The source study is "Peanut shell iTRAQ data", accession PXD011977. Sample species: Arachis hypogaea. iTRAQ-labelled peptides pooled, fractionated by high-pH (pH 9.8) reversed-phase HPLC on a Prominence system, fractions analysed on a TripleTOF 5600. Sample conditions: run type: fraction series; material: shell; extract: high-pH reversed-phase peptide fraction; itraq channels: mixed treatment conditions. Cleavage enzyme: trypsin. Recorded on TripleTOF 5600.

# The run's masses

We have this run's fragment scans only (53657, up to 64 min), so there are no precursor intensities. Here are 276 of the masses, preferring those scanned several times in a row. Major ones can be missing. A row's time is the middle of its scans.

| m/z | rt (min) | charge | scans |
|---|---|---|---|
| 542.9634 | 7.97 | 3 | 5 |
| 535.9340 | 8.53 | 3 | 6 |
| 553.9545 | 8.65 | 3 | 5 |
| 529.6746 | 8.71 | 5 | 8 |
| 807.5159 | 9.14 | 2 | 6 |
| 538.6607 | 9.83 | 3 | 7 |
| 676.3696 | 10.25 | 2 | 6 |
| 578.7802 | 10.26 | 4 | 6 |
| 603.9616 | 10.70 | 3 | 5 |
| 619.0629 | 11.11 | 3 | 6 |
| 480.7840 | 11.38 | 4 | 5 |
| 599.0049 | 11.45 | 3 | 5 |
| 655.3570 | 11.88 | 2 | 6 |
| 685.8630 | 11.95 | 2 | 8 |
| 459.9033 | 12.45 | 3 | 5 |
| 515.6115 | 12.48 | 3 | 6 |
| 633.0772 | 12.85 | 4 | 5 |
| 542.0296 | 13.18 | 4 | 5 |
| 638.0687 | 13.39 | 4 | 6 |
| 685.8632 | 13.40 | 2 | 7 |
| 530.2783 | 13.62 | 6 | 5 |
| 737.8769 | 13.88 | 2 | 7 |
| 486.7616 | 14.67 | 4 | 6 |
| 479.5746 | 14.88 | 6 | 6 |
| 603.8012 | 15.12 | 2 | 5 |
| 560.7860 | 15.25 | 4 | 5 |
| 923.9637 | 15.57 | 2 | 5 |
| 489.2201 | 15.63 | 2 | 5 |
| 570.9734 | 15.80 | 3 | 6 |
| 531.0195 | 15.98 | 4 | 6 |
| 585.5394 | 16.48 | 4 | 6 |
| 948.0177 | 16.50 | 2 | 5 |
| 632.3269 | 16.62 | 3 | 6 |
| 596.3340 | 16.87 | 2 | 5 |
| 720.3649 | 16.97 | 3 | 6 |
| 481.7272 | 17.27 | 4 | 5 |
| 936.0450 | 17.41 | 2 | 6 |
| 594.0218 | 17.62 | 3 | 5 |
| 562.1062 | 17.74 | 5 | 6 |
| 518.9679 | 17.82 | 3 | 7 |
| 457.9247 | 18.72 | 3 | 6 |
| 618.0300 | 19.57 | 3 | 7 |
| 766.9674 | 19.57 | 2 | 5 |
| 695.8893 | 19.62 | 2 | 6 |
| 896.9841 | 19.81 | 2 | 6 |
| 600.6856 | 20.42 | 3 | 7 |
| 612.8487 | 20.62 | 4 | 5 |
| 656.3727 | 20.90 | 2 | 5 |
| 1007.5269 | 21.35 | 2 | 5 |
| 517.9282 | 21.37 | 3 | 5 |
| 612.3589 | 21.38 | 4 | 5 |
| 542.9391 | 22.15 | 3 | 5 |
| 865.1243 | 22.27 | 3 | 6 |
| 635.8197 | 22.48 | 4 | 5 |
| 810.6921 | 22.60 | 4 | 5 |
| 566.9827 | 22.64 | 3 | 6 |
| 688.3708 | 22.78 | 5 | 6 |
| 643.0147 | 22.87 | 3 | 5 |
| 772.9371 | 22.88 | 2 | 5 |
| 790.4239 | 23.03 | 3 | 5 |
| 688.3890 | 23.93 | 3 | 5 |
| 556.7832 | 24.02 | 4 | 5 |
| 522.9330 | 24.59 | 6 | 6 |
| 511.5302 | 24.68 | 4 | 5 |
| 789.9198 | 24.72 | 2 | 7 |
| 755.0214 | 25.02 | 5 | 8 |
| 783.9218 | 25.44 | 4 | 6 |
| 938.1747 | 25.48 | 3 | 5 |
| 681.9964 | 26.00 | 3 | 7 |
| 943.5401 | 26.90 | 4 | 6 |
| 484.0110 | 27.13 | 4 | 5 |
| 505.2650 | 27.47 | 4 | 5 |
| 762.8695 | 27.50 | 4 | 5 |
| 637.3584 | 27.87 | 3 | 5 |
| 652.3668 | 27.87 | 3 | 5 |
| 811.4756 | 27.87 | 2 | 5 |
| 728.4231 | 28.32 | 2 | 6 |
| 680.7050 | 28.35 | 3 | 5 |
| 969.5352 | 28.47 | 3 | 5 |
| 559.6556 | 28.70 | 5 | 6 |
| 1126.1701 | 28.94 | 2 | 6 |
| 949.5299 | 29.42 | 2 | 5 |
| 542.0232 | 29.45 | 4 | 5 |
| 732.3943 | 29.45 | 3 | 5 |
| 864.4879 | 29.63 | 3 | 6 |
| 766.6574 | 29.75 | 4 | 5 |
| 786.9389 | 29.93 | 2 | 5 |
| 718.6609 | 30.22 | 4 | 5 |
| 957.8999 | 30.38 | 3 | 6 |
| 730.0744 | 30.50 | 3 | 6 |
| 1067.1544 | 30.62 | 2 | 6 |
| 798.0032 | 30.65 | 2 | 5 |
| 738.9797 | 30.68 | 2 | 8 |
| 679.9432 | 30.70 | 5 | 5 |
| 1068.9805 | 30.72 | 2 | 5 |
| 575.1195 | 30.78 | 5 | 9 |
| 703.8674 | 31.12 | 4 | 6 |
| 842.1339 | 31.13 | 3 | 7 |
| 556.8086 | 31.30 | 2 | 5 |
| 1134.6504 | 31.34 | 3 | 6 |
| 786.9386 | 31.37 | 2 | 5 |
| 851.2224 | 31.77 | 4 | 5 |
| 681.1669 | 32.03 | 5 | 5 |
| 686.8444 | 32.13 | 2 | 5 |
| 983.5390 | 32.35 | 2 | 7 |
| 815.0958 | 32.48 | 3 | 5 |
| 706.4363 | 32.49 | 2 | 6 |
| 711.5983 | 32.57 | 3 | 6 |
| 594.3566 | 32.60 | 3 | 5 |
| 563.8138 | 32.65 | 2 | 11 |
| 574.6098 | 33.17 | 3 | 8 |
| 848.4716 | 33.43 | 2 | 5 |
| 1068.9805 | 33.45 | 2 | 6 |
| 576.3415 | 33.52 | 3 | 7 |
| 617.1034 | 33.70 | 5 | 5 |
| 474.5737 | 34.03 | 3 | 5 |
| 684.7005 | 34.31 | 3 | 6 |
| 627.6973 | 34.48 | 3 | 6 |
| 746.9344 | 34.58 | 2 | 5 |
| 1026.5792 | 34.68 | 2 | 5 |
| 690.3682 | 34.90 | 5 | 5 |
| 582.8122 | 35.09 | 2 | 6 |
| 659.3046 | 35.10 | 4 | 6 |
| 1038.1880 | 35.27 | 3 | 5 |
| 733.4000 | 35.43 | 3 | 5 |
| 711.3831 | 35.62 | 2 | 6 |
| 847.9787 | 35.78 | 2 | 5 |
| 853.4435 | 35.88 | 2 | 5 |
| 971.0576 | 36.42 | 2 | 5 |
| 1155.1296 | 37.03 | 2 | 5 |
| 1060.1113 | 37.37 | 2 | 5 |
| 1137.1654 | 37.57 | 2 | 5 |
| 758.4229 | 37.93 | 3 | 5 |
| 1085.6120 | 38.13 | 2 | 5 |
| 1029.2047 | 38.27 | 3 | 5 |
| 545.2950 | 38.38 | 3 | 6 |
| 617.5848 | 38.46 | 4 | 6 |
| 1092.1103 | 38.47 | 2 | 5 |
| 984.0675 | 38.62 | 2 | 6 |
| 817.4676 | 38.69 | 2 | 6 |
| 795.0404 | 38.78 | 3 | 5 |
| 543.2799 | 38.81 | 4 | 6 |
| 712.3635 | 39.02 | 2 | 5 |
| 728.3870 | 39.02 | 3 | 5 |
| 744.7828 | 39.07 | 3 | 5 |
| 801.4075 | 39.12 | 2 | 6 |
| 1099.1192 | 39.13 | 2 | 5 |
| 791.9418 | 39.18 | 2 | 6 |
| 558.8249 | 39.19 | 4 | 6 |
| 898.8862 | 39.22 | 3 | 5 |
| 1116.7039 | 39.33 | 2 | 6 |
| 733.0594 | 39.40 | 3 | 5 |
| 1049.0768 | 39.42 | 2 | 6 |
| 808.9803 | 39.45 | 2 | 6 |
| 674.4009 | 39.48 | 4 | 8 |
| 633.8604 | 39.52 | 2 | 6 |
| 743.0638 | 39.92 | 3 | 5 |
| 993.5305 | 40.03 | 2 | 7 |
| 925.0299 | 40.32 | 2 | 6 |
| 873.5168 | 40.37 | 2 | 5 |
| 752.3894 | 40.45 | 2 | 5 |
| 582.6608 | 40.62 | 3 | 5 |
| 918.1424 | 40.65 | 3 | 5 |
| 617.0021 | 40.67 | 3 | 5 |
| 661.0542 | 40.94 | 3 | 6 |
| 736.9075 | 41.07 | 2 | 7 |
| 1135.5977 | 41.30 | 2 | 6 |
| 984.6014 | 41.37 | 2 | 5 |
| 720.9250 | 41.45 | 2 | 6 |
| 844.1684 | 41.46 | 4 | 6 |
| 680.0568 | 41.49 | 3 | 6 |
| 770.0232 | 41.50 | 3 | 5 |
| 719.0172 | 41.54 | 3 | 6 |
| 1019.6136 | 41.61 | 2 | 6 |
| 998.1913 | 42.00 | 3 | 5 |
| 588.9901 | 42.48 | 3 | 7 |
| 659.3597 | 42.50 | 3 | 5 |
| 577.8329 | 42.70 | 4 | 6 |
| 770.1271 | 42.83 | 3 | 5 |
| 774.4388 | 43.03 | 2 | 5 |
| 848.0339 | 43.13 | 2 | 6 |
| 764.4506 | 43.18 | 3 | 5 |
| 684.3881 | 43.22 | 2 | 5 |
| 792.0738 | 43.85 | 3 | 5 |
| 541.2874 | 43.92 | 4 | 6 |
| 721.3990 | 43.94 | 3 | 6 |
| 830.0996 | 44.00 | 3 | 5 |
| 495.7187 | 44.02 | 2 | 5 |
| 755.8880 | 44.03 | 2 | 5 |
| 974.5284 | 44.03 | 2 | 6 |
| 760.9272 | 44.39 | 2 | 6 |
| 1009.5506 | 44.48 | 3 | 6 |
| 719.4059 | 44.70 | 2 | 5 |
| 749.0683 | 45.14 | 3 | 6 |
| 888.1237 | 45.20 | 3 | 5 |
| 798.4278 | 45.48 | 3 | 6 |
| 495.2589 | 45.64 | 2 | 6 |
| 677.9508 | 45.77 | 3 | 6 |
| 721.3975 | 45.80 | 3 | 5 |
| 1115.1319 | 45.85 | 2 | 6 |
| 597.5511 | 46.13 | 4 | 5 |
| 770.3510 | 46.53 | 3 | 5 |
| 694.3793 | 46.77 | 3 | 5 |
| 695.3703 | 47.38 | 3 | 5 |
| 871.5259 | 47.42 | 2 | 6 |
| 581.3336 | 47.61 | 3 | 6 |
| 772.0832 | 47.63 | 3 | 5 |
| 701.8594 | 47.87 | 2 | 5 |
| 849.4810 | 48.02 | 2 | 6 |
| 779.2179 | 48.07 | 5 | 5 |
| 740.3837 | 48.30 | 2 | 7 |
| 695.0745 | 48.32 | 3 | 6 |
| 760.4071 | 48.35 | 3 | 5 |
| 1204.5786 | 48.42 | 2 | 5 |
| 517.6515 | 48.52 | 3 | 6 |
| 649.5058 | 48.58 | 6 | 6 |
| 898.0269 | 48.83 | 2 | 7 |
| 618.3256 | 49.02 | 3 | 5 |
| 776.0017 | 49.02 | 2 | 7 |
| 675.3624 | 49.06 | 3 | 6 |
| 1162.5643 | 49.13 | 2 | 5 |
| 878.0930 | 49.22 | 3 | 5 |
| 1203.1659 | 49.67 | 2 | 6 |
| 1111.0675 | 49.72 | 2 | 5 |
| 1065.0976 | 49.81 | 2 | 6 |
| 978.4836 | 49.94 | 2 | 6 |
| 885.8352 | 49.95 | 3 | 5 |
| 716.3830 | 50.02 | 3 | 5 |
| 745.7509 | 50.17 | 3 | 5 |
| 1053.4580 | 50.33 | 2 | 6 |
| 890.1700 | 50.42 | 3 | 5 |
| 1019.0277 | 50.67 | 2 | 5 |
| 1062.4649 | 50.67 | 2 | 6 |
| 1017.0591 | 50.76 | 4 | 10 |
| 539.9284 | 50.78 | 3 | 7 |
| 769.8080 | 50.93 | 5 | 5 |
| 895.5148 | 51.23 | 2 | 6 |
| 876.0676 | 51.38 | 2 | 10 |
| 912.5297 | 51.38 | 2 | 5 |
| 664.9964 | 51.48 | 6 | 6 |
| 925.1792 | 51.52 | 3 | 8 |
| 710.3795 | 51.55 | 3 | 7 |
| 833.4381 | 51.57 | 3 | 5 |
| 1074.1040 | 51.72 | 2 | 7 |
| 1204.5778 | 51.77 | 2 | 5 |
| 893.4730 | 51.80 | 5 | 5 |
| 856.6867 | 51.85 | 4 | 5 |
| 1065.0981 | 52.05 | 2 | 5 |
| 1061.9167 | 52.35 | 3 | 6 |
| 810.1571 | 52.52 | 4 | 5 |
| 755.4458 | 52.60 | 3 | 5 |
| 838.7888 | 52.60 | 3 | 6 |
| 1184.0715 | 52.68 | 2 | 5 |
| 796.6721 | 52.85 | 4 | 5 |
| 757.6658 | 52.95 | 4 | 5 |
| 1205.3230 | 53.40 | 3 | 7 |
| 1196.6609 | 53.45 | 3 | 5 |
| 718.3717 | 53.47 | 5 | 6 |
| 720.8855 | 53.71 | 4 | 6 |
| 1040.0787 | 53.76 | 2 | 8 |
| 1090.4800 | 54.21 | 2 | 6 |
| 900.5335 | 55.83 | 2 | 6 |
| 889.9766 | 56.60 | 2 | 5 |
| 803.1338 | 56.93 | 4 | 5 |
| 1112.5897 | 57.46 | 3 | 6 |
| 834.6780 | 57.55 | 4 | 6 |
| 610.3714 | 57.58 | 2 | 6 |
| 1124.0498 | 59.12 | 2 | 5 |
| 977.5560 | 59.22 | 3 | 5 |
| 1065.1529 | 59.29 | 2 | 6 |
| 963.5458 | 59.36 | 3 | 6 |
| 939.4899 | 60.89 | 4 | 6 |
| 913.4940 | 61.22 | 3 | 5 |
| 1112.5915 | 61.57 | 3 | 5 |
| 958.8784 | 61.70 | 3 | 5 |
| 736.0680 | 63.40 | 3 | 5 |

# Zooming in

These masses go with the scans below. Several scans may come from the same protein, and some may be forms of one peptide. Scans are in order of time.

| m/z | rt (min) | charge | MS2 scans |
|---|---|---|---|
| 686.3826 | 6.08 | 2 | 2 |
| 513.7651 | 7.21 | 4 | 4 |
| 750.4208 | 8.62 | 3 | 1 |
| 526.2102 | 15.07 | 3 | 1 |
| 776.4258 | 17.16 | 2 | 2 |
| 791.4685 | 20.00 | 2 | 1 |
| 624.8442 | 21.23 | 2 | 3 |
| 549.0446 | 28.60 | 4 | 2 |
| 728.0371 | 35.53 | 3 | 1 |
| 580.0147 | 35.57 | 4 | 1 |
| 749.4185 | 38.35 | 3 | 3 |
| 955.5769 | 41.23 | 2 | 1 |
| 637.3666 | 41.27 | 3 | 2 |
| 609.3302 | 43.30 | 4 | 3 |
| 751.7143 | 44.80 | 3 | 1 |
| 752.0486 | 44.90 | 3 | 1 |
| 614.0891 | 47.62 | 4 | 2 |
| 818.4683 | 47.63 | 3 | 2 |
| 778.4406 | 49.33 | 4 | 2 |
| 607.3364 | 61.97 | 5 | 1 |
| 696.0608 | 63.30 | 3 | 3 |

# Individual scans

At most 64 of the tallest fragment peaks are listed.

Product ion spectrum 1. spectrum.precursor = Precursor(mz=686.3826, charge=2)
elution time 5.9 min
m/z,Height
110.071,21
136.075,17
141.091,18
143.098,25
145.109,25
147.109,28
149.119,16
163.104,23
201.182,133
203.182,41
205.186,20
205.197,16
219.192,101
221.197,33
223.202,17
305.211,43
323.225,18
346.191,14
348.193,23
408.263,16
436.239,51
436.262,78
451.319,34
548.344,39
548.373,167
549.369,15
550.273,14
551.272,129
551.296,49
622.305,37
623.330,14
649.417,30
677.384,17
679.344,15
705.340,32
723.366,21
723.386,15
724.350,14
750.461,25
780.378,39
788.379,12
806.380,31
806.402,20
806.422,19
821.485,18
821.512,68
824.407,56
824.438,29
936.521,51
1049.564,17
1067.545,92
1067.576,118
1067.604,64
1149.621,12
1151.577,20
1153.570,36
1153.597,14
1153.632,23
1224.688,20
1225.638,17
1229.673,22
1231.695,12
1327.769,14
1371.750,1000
Peak identities:
y1 +K(+304.21): 451.319
y2 +P: 548.373
y3 +T: 649.417
y4 +T: 750.461
y5 +A: 821.512
y6 +D: 936.521
b1 +(+304.21)-M: 436.262
b2 +D: 551.272
b3 +A: 622.305
b4 +T: 723.366
b5 +T: 824.407
b5-18: 806.402
a1: 408.263
prec-18(2+): 677.384
tag ion: 305.211
Likeliest peptide: (+304.21)-MDATTPK(+304.21) 0.99
From: Elongation factor 1-alpha (Ahy_A09g041498, A0A445BD10)

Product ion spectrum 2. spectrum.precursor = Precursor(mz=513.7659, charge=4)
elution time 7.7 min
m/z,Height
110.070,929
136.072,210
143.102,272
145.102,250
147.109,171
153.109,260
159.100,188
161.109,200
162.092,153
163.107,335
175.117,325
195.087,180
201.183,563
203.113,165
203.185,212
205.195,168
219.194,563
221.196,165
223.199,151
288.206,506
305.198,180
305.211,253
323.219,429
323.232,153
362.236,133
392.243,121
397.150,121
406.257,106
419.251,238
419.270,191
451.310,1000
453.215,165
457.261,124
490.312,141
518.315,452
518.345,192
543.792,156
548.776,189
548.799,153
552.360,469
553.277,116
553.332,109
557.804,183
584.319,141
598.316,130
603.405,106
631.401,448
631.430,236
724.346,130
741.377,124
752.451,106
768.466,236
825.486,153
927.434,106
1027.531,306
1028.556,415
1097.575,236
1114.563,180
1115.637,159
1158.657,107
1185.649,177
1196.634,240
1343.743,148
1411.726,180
Peak identities: no ion series assigned
Likeliest peptide: unknown

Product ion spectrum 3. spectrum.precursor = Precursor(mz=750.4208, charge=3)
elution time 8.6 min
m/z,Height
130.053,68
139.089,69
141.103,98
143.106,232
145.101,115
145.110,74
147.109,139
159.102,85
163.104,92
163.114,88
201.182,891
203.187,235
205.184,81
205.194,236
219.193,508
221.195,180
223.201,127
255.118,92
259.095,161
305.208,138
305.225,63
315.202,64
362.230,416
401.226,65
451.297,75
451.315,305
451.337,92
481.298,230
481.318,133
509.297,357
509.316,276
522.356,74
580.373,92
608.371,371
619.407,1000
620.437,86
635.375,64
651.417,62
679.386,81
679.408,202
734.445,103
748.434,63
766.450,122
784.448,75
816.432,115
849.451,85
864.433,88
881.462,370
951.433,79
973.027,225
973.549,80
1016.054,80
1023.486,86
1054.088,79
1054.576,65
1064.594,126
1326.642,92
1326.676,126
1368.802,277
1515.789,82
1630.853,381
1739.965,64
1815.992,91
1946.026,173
Peak identities:
y1 +K(+304.21): 451.315
y2 +A: 522.356
y3 +P: 619.407
y4 +D: 734.445
y5 +D: 849.451
y7 +SK(+304.21): 1368.802
b1 +(+304.21)-G: 362.230
b2 +F: 509.297
b3 +V: 608.371
b4 +A: 679.408
b5 +S: 766.450
b6 +N(+0.98): 881.462
b10: 1630.853
b5-18: 748.434
b6-17: 864.433
a3: 580.373
a4: 651.417
Likeliest peptide: (+304.21)-GFVASN(+0.98)SK(+304.21)DDPAK(+304.21) 0.98
From: Elongation factor 1-alpha (Ahy_A09g041498, A0A445BD10)

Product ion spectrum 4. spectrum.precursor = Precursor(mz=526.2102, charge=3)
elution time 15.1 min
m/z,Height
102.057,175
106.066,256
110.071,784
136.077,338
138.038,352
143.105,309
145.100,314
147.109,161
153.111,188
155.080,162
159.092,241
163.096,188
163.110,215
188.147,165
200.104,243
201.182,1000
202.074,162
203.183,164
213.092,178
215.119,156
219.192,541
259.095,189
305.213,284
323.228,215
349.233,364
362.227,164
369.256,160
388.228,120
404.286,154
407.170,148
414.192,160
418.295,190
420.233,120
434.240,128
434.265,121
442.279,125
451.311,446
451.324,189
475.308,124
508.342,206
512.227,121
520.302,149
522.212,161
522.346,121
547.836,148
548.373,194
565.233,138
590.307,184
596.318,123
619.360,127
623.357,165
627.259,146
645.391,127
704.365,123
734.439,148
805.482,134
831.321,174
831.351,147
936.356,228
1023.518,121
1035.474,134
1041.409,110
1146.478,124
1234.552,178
Peak identities: no ion series assigned
Likeliest peptide: no confident match

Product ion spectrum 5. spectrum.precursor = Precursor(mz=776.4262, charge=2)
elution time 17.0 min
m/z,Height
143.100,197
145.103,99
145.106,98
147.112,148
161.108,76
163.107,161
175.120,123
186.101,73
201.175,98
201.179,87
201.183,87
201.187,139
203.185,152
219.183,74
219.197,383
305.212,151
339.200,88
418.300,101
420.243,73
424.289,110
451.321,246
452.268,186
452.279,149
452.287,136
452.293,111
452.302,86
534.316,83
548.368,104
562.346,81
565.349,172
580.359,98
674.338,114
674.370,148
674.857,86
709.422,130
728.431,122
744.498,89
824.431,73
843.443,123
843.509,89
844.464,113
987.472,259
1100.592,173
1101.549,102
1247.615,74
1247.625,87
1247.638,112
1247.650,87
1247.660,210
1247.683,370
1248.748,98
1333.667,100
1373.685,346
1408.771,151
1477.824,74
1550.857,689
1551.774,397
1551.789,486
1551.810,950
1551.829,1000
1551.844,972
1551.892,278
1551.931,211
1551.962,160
Peak identities:
y1 +K(+304.21): 451.321
y2 +E: 580.359
y4 +DE: 824.431
y6 +IY: 1100.592
b1 +(+304.21)-F: 452.279
b3 +IY: 728.431
b4 +D: 843.443
b6 +EE: 1101.549
y2-18: 562.346
a1: 424.289
tag ion: 305.212
Likeliest peptide: (+304.21)-FIYDEEK(+304.21) 0.85; or (+304.21)-FYIEDEK(+304.21) 0.05
From: Localized to the inner membrane of the chloroplast (Ahy_A07g034901, A0A445CD23)

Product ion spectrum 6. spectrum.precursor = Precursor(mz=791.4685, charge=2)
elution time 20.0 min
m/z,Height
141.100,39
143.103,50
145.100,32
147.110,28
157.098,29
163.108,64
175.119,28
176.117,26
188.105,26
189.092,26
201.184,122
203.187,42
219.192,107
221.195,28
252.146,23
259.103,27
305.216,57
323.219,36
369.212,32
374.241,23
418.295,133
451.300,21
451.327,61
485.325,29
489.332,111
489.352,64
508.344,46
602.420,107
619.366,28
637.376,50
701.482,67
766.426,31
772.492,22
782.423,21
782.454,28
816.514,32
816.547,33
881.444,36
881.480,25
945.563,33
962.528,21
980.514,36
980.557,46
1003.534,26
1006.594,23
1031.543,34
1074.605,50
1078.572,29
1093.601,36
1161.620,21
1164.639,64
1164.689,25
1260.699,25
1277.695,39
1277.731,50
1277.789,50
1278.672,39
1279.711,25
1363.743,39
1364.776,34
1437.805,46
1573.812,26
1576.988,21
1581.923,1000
Peak identities:
y1 +K(+304.21): 451.327
y2 +G: 508.344
y3 +E: 637.376
y4 +E: 766.426
y5 +D: 881.444
y6 +V: 980.514
y7 +I: 1093.601
y8 +A: 1164.639
b1 +(+304.21)-L: 418.295
b2 +A: 489.332
b3 +I: 602.420
b4 +V: 701.482
b5 +D: 816.514
b6 +E: 945.563
b7 +E: 1074.605
y3-18: 619.366
y6-18: 962.528
prec-18(2+): 782.454
prec: 1581.923
Likeliest peptide: (+304.21)-LAIVDEEGK(+304.21) 0.99
From: UDP-glycosyltransferases domain-containing protein (Ahy_A10g050770, A0A445BAG5)

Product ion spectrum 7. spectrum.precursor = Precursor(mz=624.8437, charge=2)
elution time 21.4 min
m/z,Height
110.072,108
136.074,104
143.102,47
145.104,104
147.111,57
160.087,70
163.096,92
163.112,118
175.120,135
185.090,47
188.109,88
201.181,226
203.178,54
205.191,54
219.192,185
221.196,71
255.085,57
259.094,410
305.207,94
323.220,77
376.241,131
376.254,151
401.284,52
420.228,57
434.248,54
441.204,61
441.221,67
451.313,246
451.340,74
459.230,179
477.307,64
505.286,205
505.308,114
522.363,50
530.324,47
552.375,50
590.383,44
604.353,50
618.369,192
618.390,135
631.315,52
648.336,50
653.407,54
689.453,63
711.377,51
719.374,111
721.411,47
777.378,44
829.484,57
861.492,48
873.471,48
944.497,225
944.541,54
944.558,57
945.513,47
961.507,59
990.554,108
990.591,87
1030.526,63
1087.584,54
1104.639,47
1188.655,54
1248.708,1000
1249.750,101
Peak identities:
y1 +R: 175.120
y3 +LL: 401.284
y4 +E: 530.324
y7 +EVD: 873.471
b1 +(+304.21)-A: 376.254
b2 +E: 505.286
b3 +V: 604.353
b4 +D: 719.374
b6 +EL: 961.507
Likeliest peptide: (+304.21)-AEVDELLR 0.90
From: Transcription elongation factor spt6 (Ahy_B06g083641, A0A444YQ51)

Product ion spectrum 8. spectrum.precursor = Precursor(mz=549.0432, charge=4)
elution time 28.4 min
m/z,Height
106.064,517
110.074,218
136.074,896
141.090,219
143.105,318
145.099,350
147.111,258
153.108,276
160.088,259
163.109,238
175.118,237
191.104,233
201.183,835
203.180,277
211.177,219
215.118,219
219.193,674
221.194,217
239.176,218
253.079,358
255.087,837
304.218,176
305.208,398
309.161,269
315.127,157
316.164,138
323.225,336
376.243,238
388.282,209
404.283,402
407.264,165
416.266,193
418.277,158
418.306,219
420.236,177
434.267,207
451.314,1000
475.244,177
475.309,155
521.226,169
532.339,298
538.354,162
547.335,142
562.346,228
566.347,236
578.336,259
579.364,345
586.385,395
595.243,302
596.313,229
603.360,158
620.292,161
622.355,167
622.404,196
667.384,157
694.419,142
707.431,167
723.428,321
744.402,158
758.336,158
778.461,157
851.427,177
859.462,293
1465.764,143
Peak identities:
y1 +K(+304.21): 451.314
y2 +S: 538.354
y3 +E: 667.384
b1 +(+304.21)-D: 420.236
Likeliest peptide: (+304.21)-DFMDVMISILGESK(+304.21) 0.55
From: Cytochrome P450 (Ahy_A05g022440, A0A445D0N9), if the peptide is right

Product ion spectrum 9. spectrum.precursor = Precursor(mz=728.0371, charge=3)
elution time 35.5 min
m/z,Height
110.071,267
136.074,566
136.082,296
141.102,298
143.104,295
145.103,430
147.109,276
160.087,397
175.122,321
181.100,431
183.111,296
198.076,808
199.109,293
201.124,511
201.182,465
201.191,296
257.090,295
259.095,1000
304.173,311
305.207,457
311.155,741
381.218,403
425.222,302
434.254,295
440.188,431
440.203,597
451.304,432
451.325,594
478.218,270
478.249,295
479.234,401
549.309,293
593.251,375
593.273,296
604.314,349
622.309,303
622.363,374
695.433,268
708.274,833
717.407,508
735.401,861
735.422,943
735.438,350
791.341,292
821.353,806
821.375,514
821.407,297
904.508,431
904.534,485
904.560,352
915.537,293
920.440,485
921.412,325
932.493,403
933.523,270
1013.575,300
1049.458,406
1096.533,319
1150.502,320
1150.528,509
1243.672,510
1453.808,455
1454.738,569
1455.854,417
Peak identities:
y1 +R: 175.122
y4 +ESS: 478.218
y5 +D: 593.251
y6 +D: 708.274
y7 +L: 821.353
y8 +V: 920.440
y9 +E: 1049.458
y10 +T: 1150.528
b1 +(+304.21)-E: 434.254
b4 +TSL: 735.422
b6 +PT: 933.523
b3-18: 604.314
b4-18: 717.407
Likeliest peptide: (+304.21)-ETSLPTVTEVLDDESSR 0.99
From: Metal-nicotianamine transporter (Ahy_A06g029657, A0A445CTT4)

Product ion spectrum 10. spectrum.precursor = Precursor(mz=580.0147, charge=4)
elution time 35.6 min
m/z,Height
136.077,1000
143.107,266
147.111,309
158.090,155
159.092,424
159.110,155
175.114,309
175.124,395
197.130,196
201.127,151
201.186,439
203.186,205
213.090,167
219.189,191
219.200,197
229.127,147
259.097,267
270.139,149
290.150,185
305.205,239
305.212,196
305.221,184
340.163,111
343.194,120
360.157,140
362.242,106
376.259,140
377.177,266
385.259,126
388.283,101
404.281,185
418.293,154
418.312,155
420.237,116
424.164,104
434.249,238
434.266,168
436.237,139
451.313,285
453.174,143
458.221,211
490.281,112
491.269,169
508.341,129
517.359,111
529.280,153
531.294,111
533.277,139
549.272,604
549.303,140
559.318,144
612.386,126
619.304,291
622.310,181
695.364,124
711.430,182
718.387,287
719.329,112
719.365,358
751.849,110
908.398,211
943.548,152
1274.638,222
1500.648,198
Peak identities:
y2 +DR: 290.150
y3 +S: 377.177
y5 +EL: 619.304
y6 +V: 718.387
y10: 1274.638
b1 +(+304.21)-E: 434.249
b2 +D: 549.272
b9: 1500.648
y1-17: 158.090
y3-17: 360.157
y8-17(2+): 458.221
imm Y: 136.077
imm W: 159.092
tag ion: 305.212
Likeliest peptide: (+304.21)-EDYTDDWRDVVELSDR 0.99
From: Transcription elongation factor spt6 (Ahy_B06g083641, A0A444YQ51)

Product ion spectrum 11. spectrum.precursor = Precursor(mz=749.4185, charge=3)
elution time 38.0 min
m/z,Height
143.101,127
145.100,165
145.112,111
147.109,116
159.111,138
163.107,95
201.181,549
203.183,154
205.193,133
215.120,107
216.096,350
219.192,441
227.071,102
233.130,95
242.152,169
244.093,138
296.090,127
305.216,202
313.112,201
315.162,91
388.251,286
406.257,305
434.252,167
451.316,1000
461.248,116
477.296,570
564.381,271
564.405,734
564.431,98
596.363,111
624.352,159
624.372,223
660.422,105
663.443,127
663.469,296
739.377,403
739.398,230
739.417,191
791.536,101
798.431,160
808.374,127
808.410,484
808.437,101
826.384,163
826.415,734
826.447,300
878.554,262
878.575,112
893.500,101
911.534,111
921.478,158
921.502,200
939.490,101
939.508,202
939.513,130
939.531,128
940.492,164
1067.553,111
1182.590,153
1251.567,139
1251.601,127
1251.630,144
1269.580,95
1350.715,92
Peak identities:
y1 +K(+304.21): 451.316
y2 +I: 564.405
y3 +V: 663.469
y4 +Q: 791.536
y5 +S: 878.554
b1 +(+304.21)-T: 406.257
b2 +A: 477.296
b3 +F: 624.372
b4 +D: 739.398
b5 +S: 826.415
b6 +L: 939.508
b7 +Q: 1067.553
b8 +D: 1182.590
b5-18: 808.410
b6-18: 921.502
b9-18: 1251.630
a3: 596.363
a5: 798.431
internal SQ: 216.096
internal QD: 244.093
Likeliest peptide: (+304.21)-TAFDSLQDSVSQVIK(+304.21) 0.99
From: UDP-glycosyltransferases domain-containing protein (Ahy_A10g050770, A0A445BAG5)

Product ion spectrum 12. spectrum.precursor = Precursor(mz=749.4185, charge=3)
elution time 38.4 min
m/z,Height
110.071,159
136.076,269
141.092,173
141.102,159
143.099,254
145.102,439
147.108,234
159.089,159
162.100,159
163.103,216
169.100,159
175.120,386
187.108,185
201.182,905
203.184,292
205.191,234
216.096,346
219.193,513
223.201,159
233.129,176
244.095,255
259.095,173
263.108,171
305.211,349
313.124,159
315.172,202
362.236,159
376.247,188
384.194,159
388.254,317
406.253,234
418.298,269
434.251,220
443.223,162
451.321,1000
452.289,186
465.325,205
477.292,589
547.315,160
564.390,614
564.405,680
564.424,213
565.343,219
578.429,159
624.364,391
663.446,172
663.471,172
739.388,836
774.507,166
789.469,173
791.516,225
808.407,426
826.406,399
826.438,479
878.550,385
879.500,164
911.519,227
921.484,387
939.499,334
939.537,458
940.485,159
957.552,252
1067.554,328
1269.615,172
The same precursor as scan 11 and at about the same time. The peaks in common include that scan's b3, b4, b6, b7, y1, y2, y3 and y5.
Peak identities:
y1 +K(+304.21): 451.321
y2 +I: 564.405
y3 +V: 663.471
y4 +Q: 791.516
y5 +S: 878.550
b1 +(+304.21)-T: 406.253
b2 +A: 477.292
b3 +F: 624.364
b4 +D: 739.388
b5 +S: 826.438
b6 +L: 939.499
b7 +Q: 1067.554
b9 +DS: 1269.615
y4-17: 774.507
b5-18: 808.407
b6-18: 921.484
tag ion: 305.211
Likeliest peptide: (+304.21)-TAFDSLQDSVSQVIK(+304.21) 0.99
From: UDP-glycosyltransferases domain-containing protein (Ahy_A10g050770, A0A445BAG5)

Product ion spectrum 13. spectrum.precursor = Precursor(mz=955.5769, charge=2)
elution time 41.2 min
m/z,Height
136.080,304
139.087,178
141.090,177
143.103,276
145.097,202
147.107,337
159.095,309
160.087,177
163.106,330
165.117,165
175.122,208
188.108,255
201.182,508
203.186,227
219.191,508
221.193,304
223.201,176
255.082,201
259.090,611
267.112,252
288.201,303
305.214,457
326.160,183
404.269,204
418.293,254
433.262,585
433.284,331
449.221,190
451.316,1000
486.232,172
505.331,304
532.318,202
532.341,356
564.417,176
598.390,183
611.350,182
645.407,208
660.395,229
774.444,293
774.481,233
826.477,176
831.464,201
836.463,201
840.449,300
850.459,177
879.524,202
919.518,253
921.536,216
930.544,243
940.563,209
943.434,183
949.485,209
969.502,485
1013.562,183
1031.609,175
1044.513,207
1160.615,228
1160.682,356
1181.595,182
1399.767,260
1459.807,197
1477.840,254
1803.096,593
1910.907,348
Peak identities:
y1 +K(+304.21): 451.316
y4 +EWL: 879.524
y10: 1477.840
b2 +(+304.21)-QV: 532.341
b4 +LE: 774.481
b7 +GSL: 1031.609
b10 +EWL: 1459.807
tag ion: 305.214
Likeliest peptide: (+304.21)-QVLEGSLEWLK(+304.21) 0.90
From: Conserved oligomeric Golgi complex subunit 1 (Ahy_A09g042628, A0A445BGF8)

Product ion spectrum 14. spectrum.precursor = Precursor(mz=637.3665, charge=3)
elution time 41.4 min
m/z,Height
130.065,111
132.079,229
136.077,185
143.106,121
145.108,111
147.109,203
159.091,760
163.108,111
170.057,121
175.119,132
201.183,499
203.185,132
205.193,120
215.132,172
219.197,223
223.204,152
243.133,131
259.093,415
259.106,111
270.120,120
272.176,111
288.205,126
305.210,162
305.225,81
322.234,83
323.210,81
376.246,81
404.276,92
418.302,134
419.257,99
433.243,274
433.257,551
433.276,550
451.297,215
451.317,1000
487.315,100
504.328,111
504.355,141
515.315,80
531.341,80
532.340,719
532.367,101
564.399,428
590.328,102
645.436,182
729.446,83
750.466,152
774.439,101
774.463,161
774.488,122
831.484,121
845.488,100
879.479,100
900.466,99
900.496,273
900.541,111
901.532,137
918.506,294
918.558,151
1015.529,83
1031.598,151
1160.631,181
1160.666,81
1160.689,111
Same neutral mass as scan 13, in a different charge state and at about the same time. Shared peaks include that scan's b2, b4, b7 and y1.
Peak identities:
y1 +K(+304.21): 451.317
y2 +L: 564.399
b1 +(+304.21)-Q: 433.276
b2 +V: 532.340
b4 +LE: 774.463
b5 +G: 831.484
b6 +S: 918.506
b7 +L: 1031.598
b8 +E: 1160.631
b2-17: 515.315
b6-18: 900.496
internal LE: 243.133
imm W: 159.091
tag ion: 305.210
Likeliest peptide: (+304.21)-QVLEGSLEWLK(+304.21) 0.99
From: Conserved oligomeric Golgi complex subunit 1 (Ahy_A09g042628, A0A445BGF8)

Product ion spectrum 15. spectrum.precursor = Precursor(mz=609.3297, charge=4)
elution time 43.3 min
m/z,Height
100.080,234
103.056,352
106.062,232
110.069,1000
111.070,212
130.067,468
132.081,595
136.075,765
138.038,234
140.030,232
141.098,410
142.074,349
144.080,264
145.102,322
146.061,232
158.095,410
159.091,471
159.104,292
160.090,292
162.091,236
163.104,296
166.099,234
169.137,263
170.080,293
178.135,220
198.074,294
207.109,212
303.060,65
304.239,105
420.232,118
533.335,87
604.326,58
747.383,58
Peak identities: no ion series assigned
Likeliest peptide: unassigned

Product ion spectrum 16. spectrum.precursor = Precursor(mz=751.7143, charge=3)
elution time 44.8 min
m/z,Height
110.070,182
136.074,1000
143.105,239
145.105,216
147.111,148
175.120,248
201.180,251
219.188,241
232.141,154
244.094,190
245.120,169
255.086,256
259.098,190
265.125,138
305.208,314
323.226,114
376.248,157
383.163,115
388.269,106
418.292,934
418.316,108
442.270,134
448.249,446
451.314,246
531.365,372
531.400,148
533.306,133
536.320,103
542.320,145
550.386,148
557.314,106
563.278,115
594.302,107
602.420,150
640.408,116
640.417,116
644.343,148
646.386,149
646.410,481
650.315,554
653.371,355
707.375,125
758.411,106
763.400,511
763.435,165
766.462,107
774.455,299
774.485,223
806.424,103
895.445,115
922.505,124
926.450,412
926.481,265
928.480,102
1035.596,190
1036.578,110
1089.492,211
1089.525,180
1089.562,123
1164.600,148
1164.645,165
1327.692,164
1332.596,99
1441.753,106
Peak identities:
y1 +R: 175.120
y4 +SVS: 448.249
y5 +D: 563.278
y6 +S: 650.315
y7 +I: 763.400
y8 +Y: 926.450
y9 +Y: 1089.525
y11 +NE: 1332.596
b1 +(+304.21)-L: 418.292
b3 +ID: 646.410
b4 +Q: 774.455
b6 +FN: 1035.596
b7 +E: 1164.600
b8 +Y: 1327.692
y2-17: 245.120
internal DQ: 244.094
imm Y: 136.074
Likeliest peptide: (+304.21)-LIDQFNEYYISDSVSR 0.99
From: Transcription elongation factor spt6 (Ahy_B06g083641, A0A444YQ51)

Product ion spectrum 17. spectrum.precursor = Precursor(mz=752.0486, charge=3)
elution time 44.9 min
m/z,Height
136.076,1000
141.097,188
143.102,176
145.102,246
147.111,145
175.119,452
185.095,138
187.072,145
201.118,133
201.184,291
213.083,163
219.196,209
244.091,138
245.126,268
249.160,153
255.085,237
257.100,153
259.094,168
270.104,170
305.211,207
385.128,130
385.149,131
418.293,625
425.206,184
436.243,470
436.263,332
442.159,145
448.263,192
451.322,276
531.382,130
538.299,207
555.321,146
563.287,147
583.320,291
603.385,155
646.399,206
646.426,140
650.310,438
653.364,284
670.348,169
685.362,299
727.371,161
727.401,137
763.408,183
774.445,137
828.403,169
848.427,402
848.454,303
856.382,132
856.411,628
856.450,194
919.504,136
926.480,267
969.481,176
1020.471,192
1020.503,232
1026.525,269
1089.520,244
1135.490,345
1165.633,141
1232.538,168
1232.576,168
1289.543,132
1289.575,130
Peak identities:
y1 +R: 175.119
y5: 563.287
y6 +S: 650.310
y7 +I: 763.408
y9 +YY: 1089.520
b1 +(+304.21)-L: 418.293
b2 +I: 531.382
b3 +D: 646.399
y2-17: 245.126
imm Y: 136.076
tag ion: 305.211
Likeliest peptide: (+304.21)-LIDQFNEYYISDSVSR at M+1 0.65; or (+304.21)-LIDQFN(+0.98)EYYISDSVSR 0.30
From: Transcription elongation factor spt6 (Ahy_B06g083641, A0A444YQ51)

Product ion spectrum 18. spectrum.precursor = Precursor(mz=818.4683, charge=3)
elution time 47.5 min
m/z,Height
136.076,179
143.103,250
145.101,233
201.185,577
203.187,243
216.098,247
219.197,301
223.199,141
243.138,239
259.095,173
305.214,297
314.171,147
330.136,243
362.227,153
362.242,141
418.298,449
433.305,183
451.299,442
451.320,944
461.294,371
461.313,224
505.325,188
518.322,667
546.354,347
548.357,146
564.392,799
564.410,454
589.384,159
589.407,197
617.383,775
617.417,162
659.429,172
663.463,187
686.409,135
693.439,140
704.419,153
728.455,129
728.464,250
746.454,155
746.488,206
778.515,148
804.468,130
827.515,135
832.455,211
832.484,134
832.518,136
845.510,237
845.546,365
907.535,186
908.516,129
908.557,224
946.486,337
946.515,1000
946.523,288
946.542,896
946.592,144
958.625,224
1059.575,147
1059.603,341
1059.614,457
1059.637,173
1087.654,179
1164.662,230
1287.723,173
Peak identities:
y1 +K(+304.21): 451.320
y2 +L: 564.410
y3 +V: 663.463
y5 +ED: 907.535
y8 +GSL: 1164.662
b1 +(+304.21)-G: 362.227
b2 +V: 461.294
b3 +G: 518.322
b4 +V: 617.383
b5 +S: 704.419
b6 +Q: 832.484
b7 +N: 946.523
b8 +I: 1059.614
b5-18: 686.409
a2: 433.305
tag ion: 305.214
Likeliest peptide: (+304.21)-GVGVSQNIMVGSLEDVLK(+304.21) 0.99
From: Protein TIC 22, chloroplastic (Ahy_A07g034235, A0A445CB82)

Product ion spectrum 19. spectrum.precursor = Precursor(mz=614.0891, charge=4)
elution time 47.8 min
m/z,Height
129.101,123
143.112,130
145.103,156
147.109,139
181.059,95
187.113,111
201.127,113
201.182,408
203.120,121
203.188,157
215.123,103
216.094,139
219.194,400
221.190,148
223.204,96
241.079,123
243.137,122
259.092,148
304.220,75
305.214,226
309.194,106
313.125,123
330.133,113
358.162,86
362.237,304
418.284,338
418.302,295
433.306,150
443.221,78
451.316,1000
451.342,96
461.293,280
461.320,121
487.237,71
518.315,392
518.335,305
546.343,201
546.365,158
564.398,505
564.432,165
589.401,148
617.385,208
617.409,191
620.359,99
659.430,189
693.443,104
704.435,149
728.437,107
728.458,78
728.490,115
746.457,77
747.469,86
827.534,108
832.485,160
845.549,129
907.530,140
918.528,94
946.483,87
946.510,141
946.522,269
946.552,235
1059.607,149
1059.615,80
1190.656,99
The same neutral mass as scan 18, in a different charge state and at about the same time. Shared peaks include that scan's b4, b5, b6, b7, b8, y1, y2 and y5.
Peak identities:
y1 +K(+304.21): 451.316
y2 +L: 564.398
y5 +EDV: 907.530
b1 +(+304.21)-G: 362.237
b3 +VG: 518.315
b4 +V: 617.385
b5 +S: 704.435
b6 +Q: 832.485
b7 +N: 946.522
b8 +I: 1059.607
b9 +M: 1190.656
a2: 433.306
a7: 918.528
internal LED: 358.162
internal SQNI: 443.221
tag ion: 305.214
Likeliest peptide: (+304.21)-GVGVSQNIMVGSLEDVLK(+304.21) 0.99
From: Protein TIC 22, chloroplastic (Ahy_A07g034235, A0A445CB82)

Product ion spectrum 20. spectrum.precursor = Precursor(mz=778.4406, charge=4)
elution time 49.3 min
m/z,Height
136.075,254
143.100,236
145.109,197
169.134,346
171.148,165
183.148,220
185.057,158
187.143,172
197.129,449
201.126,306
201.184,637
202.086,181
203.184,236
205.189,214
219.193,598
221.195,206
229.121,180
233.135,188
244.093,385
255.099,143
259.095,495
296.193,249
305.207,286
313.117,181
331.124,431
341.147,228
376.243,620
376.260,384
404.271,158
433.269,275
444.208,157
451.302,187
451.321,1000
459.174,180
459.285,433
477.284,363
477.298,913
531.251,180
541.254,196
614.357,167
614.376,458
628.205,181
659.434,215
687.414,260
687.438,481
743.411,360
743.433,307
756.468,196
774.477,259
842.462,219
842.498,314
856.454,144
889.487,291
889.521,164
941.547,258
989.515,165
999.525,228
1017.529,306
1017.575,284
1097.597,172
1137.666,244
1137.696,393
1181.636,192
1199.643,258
Peak identities:
y1 +K(+304.21): 451.321
y2 +Y: 614.376
y3 +E: 743.433
y4 +V: 842.498
y5 +V: 941.547
y7 +PV: 1137.696
b1 +(+304.21)-A: 376.243
b2 +T: 477.298
b4 +PL: 687.438
b5 +S: 774.477
b6 +N(+0.98): 889.487
b7 +Q: 1017.575
b2-18: 459.285
b5-18: 756.468
b7-18: 999.525
b9-18: 1199.643
internal SN(+0.98)Q-18: 313.117
internal SN(+0.98)Q: 331.124
imm Y: 136.075
Likeliest peptide: (+304.21)-ATPLSN(+0.98)QVTISLSNELPVVVEYK(+304.21) 0.85; or (+304.21)-ATPLSNQVTISLSNELPVVVEYK(+304.21) at M+1 0.05
From: DNA sliding clamp PCNA (Ahy_A06g026732, A0A445CLH1)

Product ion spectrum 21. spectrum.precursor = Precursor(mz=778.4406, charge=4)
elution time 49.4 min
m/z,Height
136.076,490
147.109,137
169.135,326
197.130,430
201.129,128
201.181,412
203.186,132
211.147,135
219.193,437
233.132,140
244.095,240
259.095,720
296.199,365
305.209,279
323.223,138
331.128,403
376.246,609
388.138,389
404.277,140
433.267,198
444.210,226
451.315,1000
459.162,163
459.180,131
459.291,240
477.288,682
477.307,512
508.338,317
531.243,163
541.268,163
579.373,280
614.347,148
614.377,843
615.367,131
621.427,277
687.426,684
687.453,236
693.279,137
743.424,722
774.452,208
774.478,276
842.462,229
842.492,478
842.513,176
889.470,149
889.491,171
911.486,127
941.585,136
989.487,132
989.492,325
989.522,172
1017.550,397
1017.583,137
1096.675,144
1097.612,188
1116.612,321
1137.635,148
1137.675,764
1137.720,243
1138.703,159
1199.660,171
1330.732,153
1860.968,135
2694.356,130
Same precursor as scan 20 and at about the same time. Shared peaks include that scan's b4, b5, b6, y1, y2, y3, y4 and y7.
Peak identities:
y1 +K(+304.21): 451.315
y2 +Y: 614.377
y3 +E: 743.424
y4 +V: 842.492
y7 +PVV: 1137.675
b1 +(+304.21)-A: 376.246
b2 +T: 477.307
b4 +PL: 687.426
b5 +S: 774.478
b6 +N(+0.98): 889.491
b7 +Q: 1017.550
b8 +V: 1116.612
b10 +TI: 1330.732
b15: 1860.968
b2-18: 459.291
b9-18: 1199.660
imm Y: 136.076
tag ion: 305.209
Likeliest peptide: (+304.21)-ATPLSN(+0.98)QVTISLSNELPVVVEYK(+304.21) 0.98
From: DNA sliding clamp PCNA (Ahy_A06g026732, A0A445CLH1)

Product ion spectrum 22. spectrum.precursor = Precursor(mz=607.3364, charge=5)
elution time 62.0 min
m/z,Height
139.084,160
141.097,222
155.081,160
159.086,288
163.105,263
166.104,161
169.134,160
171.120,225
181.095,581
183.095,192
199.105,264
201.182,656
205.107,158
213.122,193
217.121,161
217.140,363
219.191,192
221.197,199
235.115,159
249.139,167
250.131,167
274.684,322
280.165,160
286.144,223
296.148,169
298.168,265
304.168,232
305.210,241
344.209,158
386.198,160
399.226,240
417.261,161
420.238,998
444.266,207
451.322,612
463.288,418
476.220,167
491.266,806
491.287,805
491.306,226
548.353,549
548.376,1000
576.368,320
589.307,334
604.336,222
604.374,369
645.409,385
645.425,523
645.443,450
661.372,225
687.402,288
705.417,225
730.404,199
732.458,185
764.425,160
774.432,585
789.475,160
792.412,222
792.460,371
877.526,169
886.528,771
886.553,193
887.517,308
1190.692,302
Peak identities:
y1 +K(+304.21): 451.322
y2 +P: 548.376
y2(2+): 274.684
y4(2+) +VW: 417.261
b1 +(+304.21)-W: 491.287
b2 +L: 604.374
y5-17: 887.517
y5-17(2+): 444.266
a1: 463.288
tag ion: 305.210
Likeliest peptide: (+304.21)-WLFETK(+304.21)GTYGYGNAVWPK(+304.21) at M+3 0.25; or (+304.21)-WLFETK(+304.21)GTYGYGN(+0.98)AVWPK(+304.21) at M+2 0.20
From: Cellulose synthase-like protein (Ahy_B06g080624, A0A444YIK0), if the peptide is right

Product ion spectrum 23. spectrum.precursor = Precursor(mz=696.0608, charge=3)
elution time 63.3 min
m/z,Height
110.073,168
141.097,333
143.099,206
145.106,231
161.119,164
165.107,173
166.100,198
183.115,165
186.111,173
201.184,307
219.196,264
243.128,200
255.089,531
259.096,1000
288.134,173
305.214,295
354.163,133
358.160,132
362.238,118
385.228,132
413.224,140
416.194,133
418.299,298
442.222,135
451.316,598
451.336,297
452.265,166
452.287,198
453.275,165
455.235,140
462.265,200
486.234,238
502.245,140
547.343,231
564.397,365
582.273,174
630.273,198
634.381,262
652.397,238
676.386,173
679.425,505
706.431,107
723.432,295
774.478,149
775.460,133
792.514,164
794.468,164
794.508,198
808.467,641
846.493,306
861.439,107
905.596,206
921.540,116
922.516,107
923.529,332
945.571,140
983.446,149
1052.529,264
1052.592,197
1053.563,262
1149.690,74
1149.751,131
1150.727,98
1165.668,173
Peak identities:
y1 +K(+304.21): 451.316
y2 +L: 564.397
y3 +D: 679.425
y4 +E: 808.467
y5 +I: 921.540
b1 +(+304.21)-F: 452.287
b3 +LS: 652.397
b4 +A: 723.432
b5 +A: 794.468
b6 +E: 923.529
b3-18: 634.381
internal IED: 358.160
tag ion: 305.214
Likeliest peptide: (+304.21)-FLSAAEELIEDLK(+304.21) 0.99
From: DUF7806 domain-containing protein (Ahy_B04g071764, A0A444ZLH4)

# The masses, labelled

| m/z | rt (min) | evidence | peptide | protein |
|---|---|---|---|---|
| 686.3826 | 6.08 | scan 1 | (+304.21)-MDATTPK(+304.21) | Elongation factor 1-alpha (A0A445BD10) |
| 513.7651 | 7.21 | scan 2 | unassigned | - |
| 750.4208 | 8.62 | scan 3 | (+304.21)-GFVASN(+0.98)SK(+304.21)DDPAK(+304.21) | Elongation factor 1-alpha (A0A445BD10) |
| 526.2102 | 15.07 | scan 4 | unassigned | - |
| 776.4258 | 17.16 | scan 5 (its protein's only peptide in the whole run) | (+304.21)-FIYDEEK(+304.21) | Localized to the inner membrane of the chloroplast (A0A445CD23) (rests on one peptide) |
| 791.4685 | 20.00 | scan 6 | (+304.21)-LAIVDEEGK(+304.21) | UDP-glycosyltransferases domain-containing protein (A0A445BAG5) |
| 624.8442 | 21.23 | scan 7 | (+304.21)-AEVDELLR | Transcription elongation factor spt6 (A0A444YQ51) |
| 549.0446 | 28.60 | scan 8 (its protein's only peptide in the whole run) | (+304.21)-DFMDVMISILGESK(+304.21) (uncertain) | Cytochrome P450 (A0A445D0N9), if the peptide is right (rests on one peptide) |
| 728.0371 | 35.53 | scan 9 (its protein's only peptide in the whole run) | (+304.21)-ETSLPTVTEVLDDESSR | Metal-nicotianamine transporter (A0A445CTT4) (rests on one peptide) |
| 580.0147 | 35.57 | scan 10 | (+304.21)-EDYTDDWRDVVELSDR | Transcription elongation factor spt6 (A0A444YQ51) |
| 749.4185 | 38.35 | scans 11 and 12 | (+304.21)-TAFDSLQDSVSQVIK(+304.21) | UDP-glycosyltransferases domain-containing protein (A0A445BAG5) |
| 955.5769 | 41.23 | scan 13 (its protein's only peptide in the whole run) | (+304.21)-QVLEGSLEWLK(+304.21) | Conserved oligomeric Golgi complex subunit 1 (A0A445BGF8) (rests on one peptide) |
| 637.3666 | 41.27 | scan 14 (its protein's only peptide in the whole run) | (+304.21)-QVLEGSLEWLK(+304.21) | Conserved oligomeric Golgi complex subunit 1 (A0A445BGF8) (rests on one peptide) |
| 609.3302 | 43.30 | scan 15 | unassigned | - |
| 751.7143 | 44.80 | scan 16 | (+304.21)-LIDQFNEYYISDSVSR | Transcription elongation factor spt6 (A0A444YQ51) |
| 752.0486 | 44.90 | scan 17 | (+304.21)-LIDQFNEYYISDSVSR at M+1 (uncertain) | Transcription elongation factor spt6 (A0A444YQ51) |
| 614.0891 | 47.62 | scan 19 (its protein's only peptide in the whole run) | (+304.21)-GVGVSQNIMVGSLEDVLK(+304.21) | Protein TIC 22, chloroplastic (A0A445CB82) (rests on one peptide) |
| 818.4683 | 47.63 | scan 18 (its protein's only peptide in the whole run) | (+304.21)-GVGVSQNIMVGSLEDVLK(+304.21) | Protein TIC 22, chloroplastic (A0A445CB82) (rests on one peptide) |
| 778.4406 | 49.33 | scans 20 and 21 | (+304.21)-ATPLSN(+0.98)QVTISLSNELPVVVEYK(+304.21) | DNA sliding clamp PCNA (A0A445CLH1) |
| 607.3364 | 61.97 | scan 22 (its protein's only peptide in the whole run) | (+304.21)-WLFETK(+304.21)GTYGYGNAVWPK(+304.21) at M+3 (only a guess) | Cellulose synthase-like protein (A0A444YIK0), if the peptide is right (rests on one peptide) |
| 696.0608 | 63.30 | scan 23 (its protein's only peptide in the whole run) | (+304.21)-FLSAAEELIEDLK(+304.21) | DUF7806 domain-containing protein (A0A444ZLH4) (rests on one peptide) |

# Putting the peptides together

- Scans 1 and 3: 2 peptides of Elongation factor 1-alpha (Ahy_A09g041498, A0A445BD10). These scans cover residues 164-170 and 320-332 of its 456 residues.
- Scans 6, 11 and 12: 2 peptides of UDP-glycosyltransferases domain-containing protein (Ahy_A10g050770, A0A445BAG5). These scans cover residues 104-118 and 831-839 of its 877 residues.
- Scans 7, 10, 16 and 17: 3 peptides of Transcription elongation factor spt6 (Ahy_B06g083641, A0A444YQ51). These scans cover residues 652-667, 1157-1172 and 1360-1367 of its 1647 residues.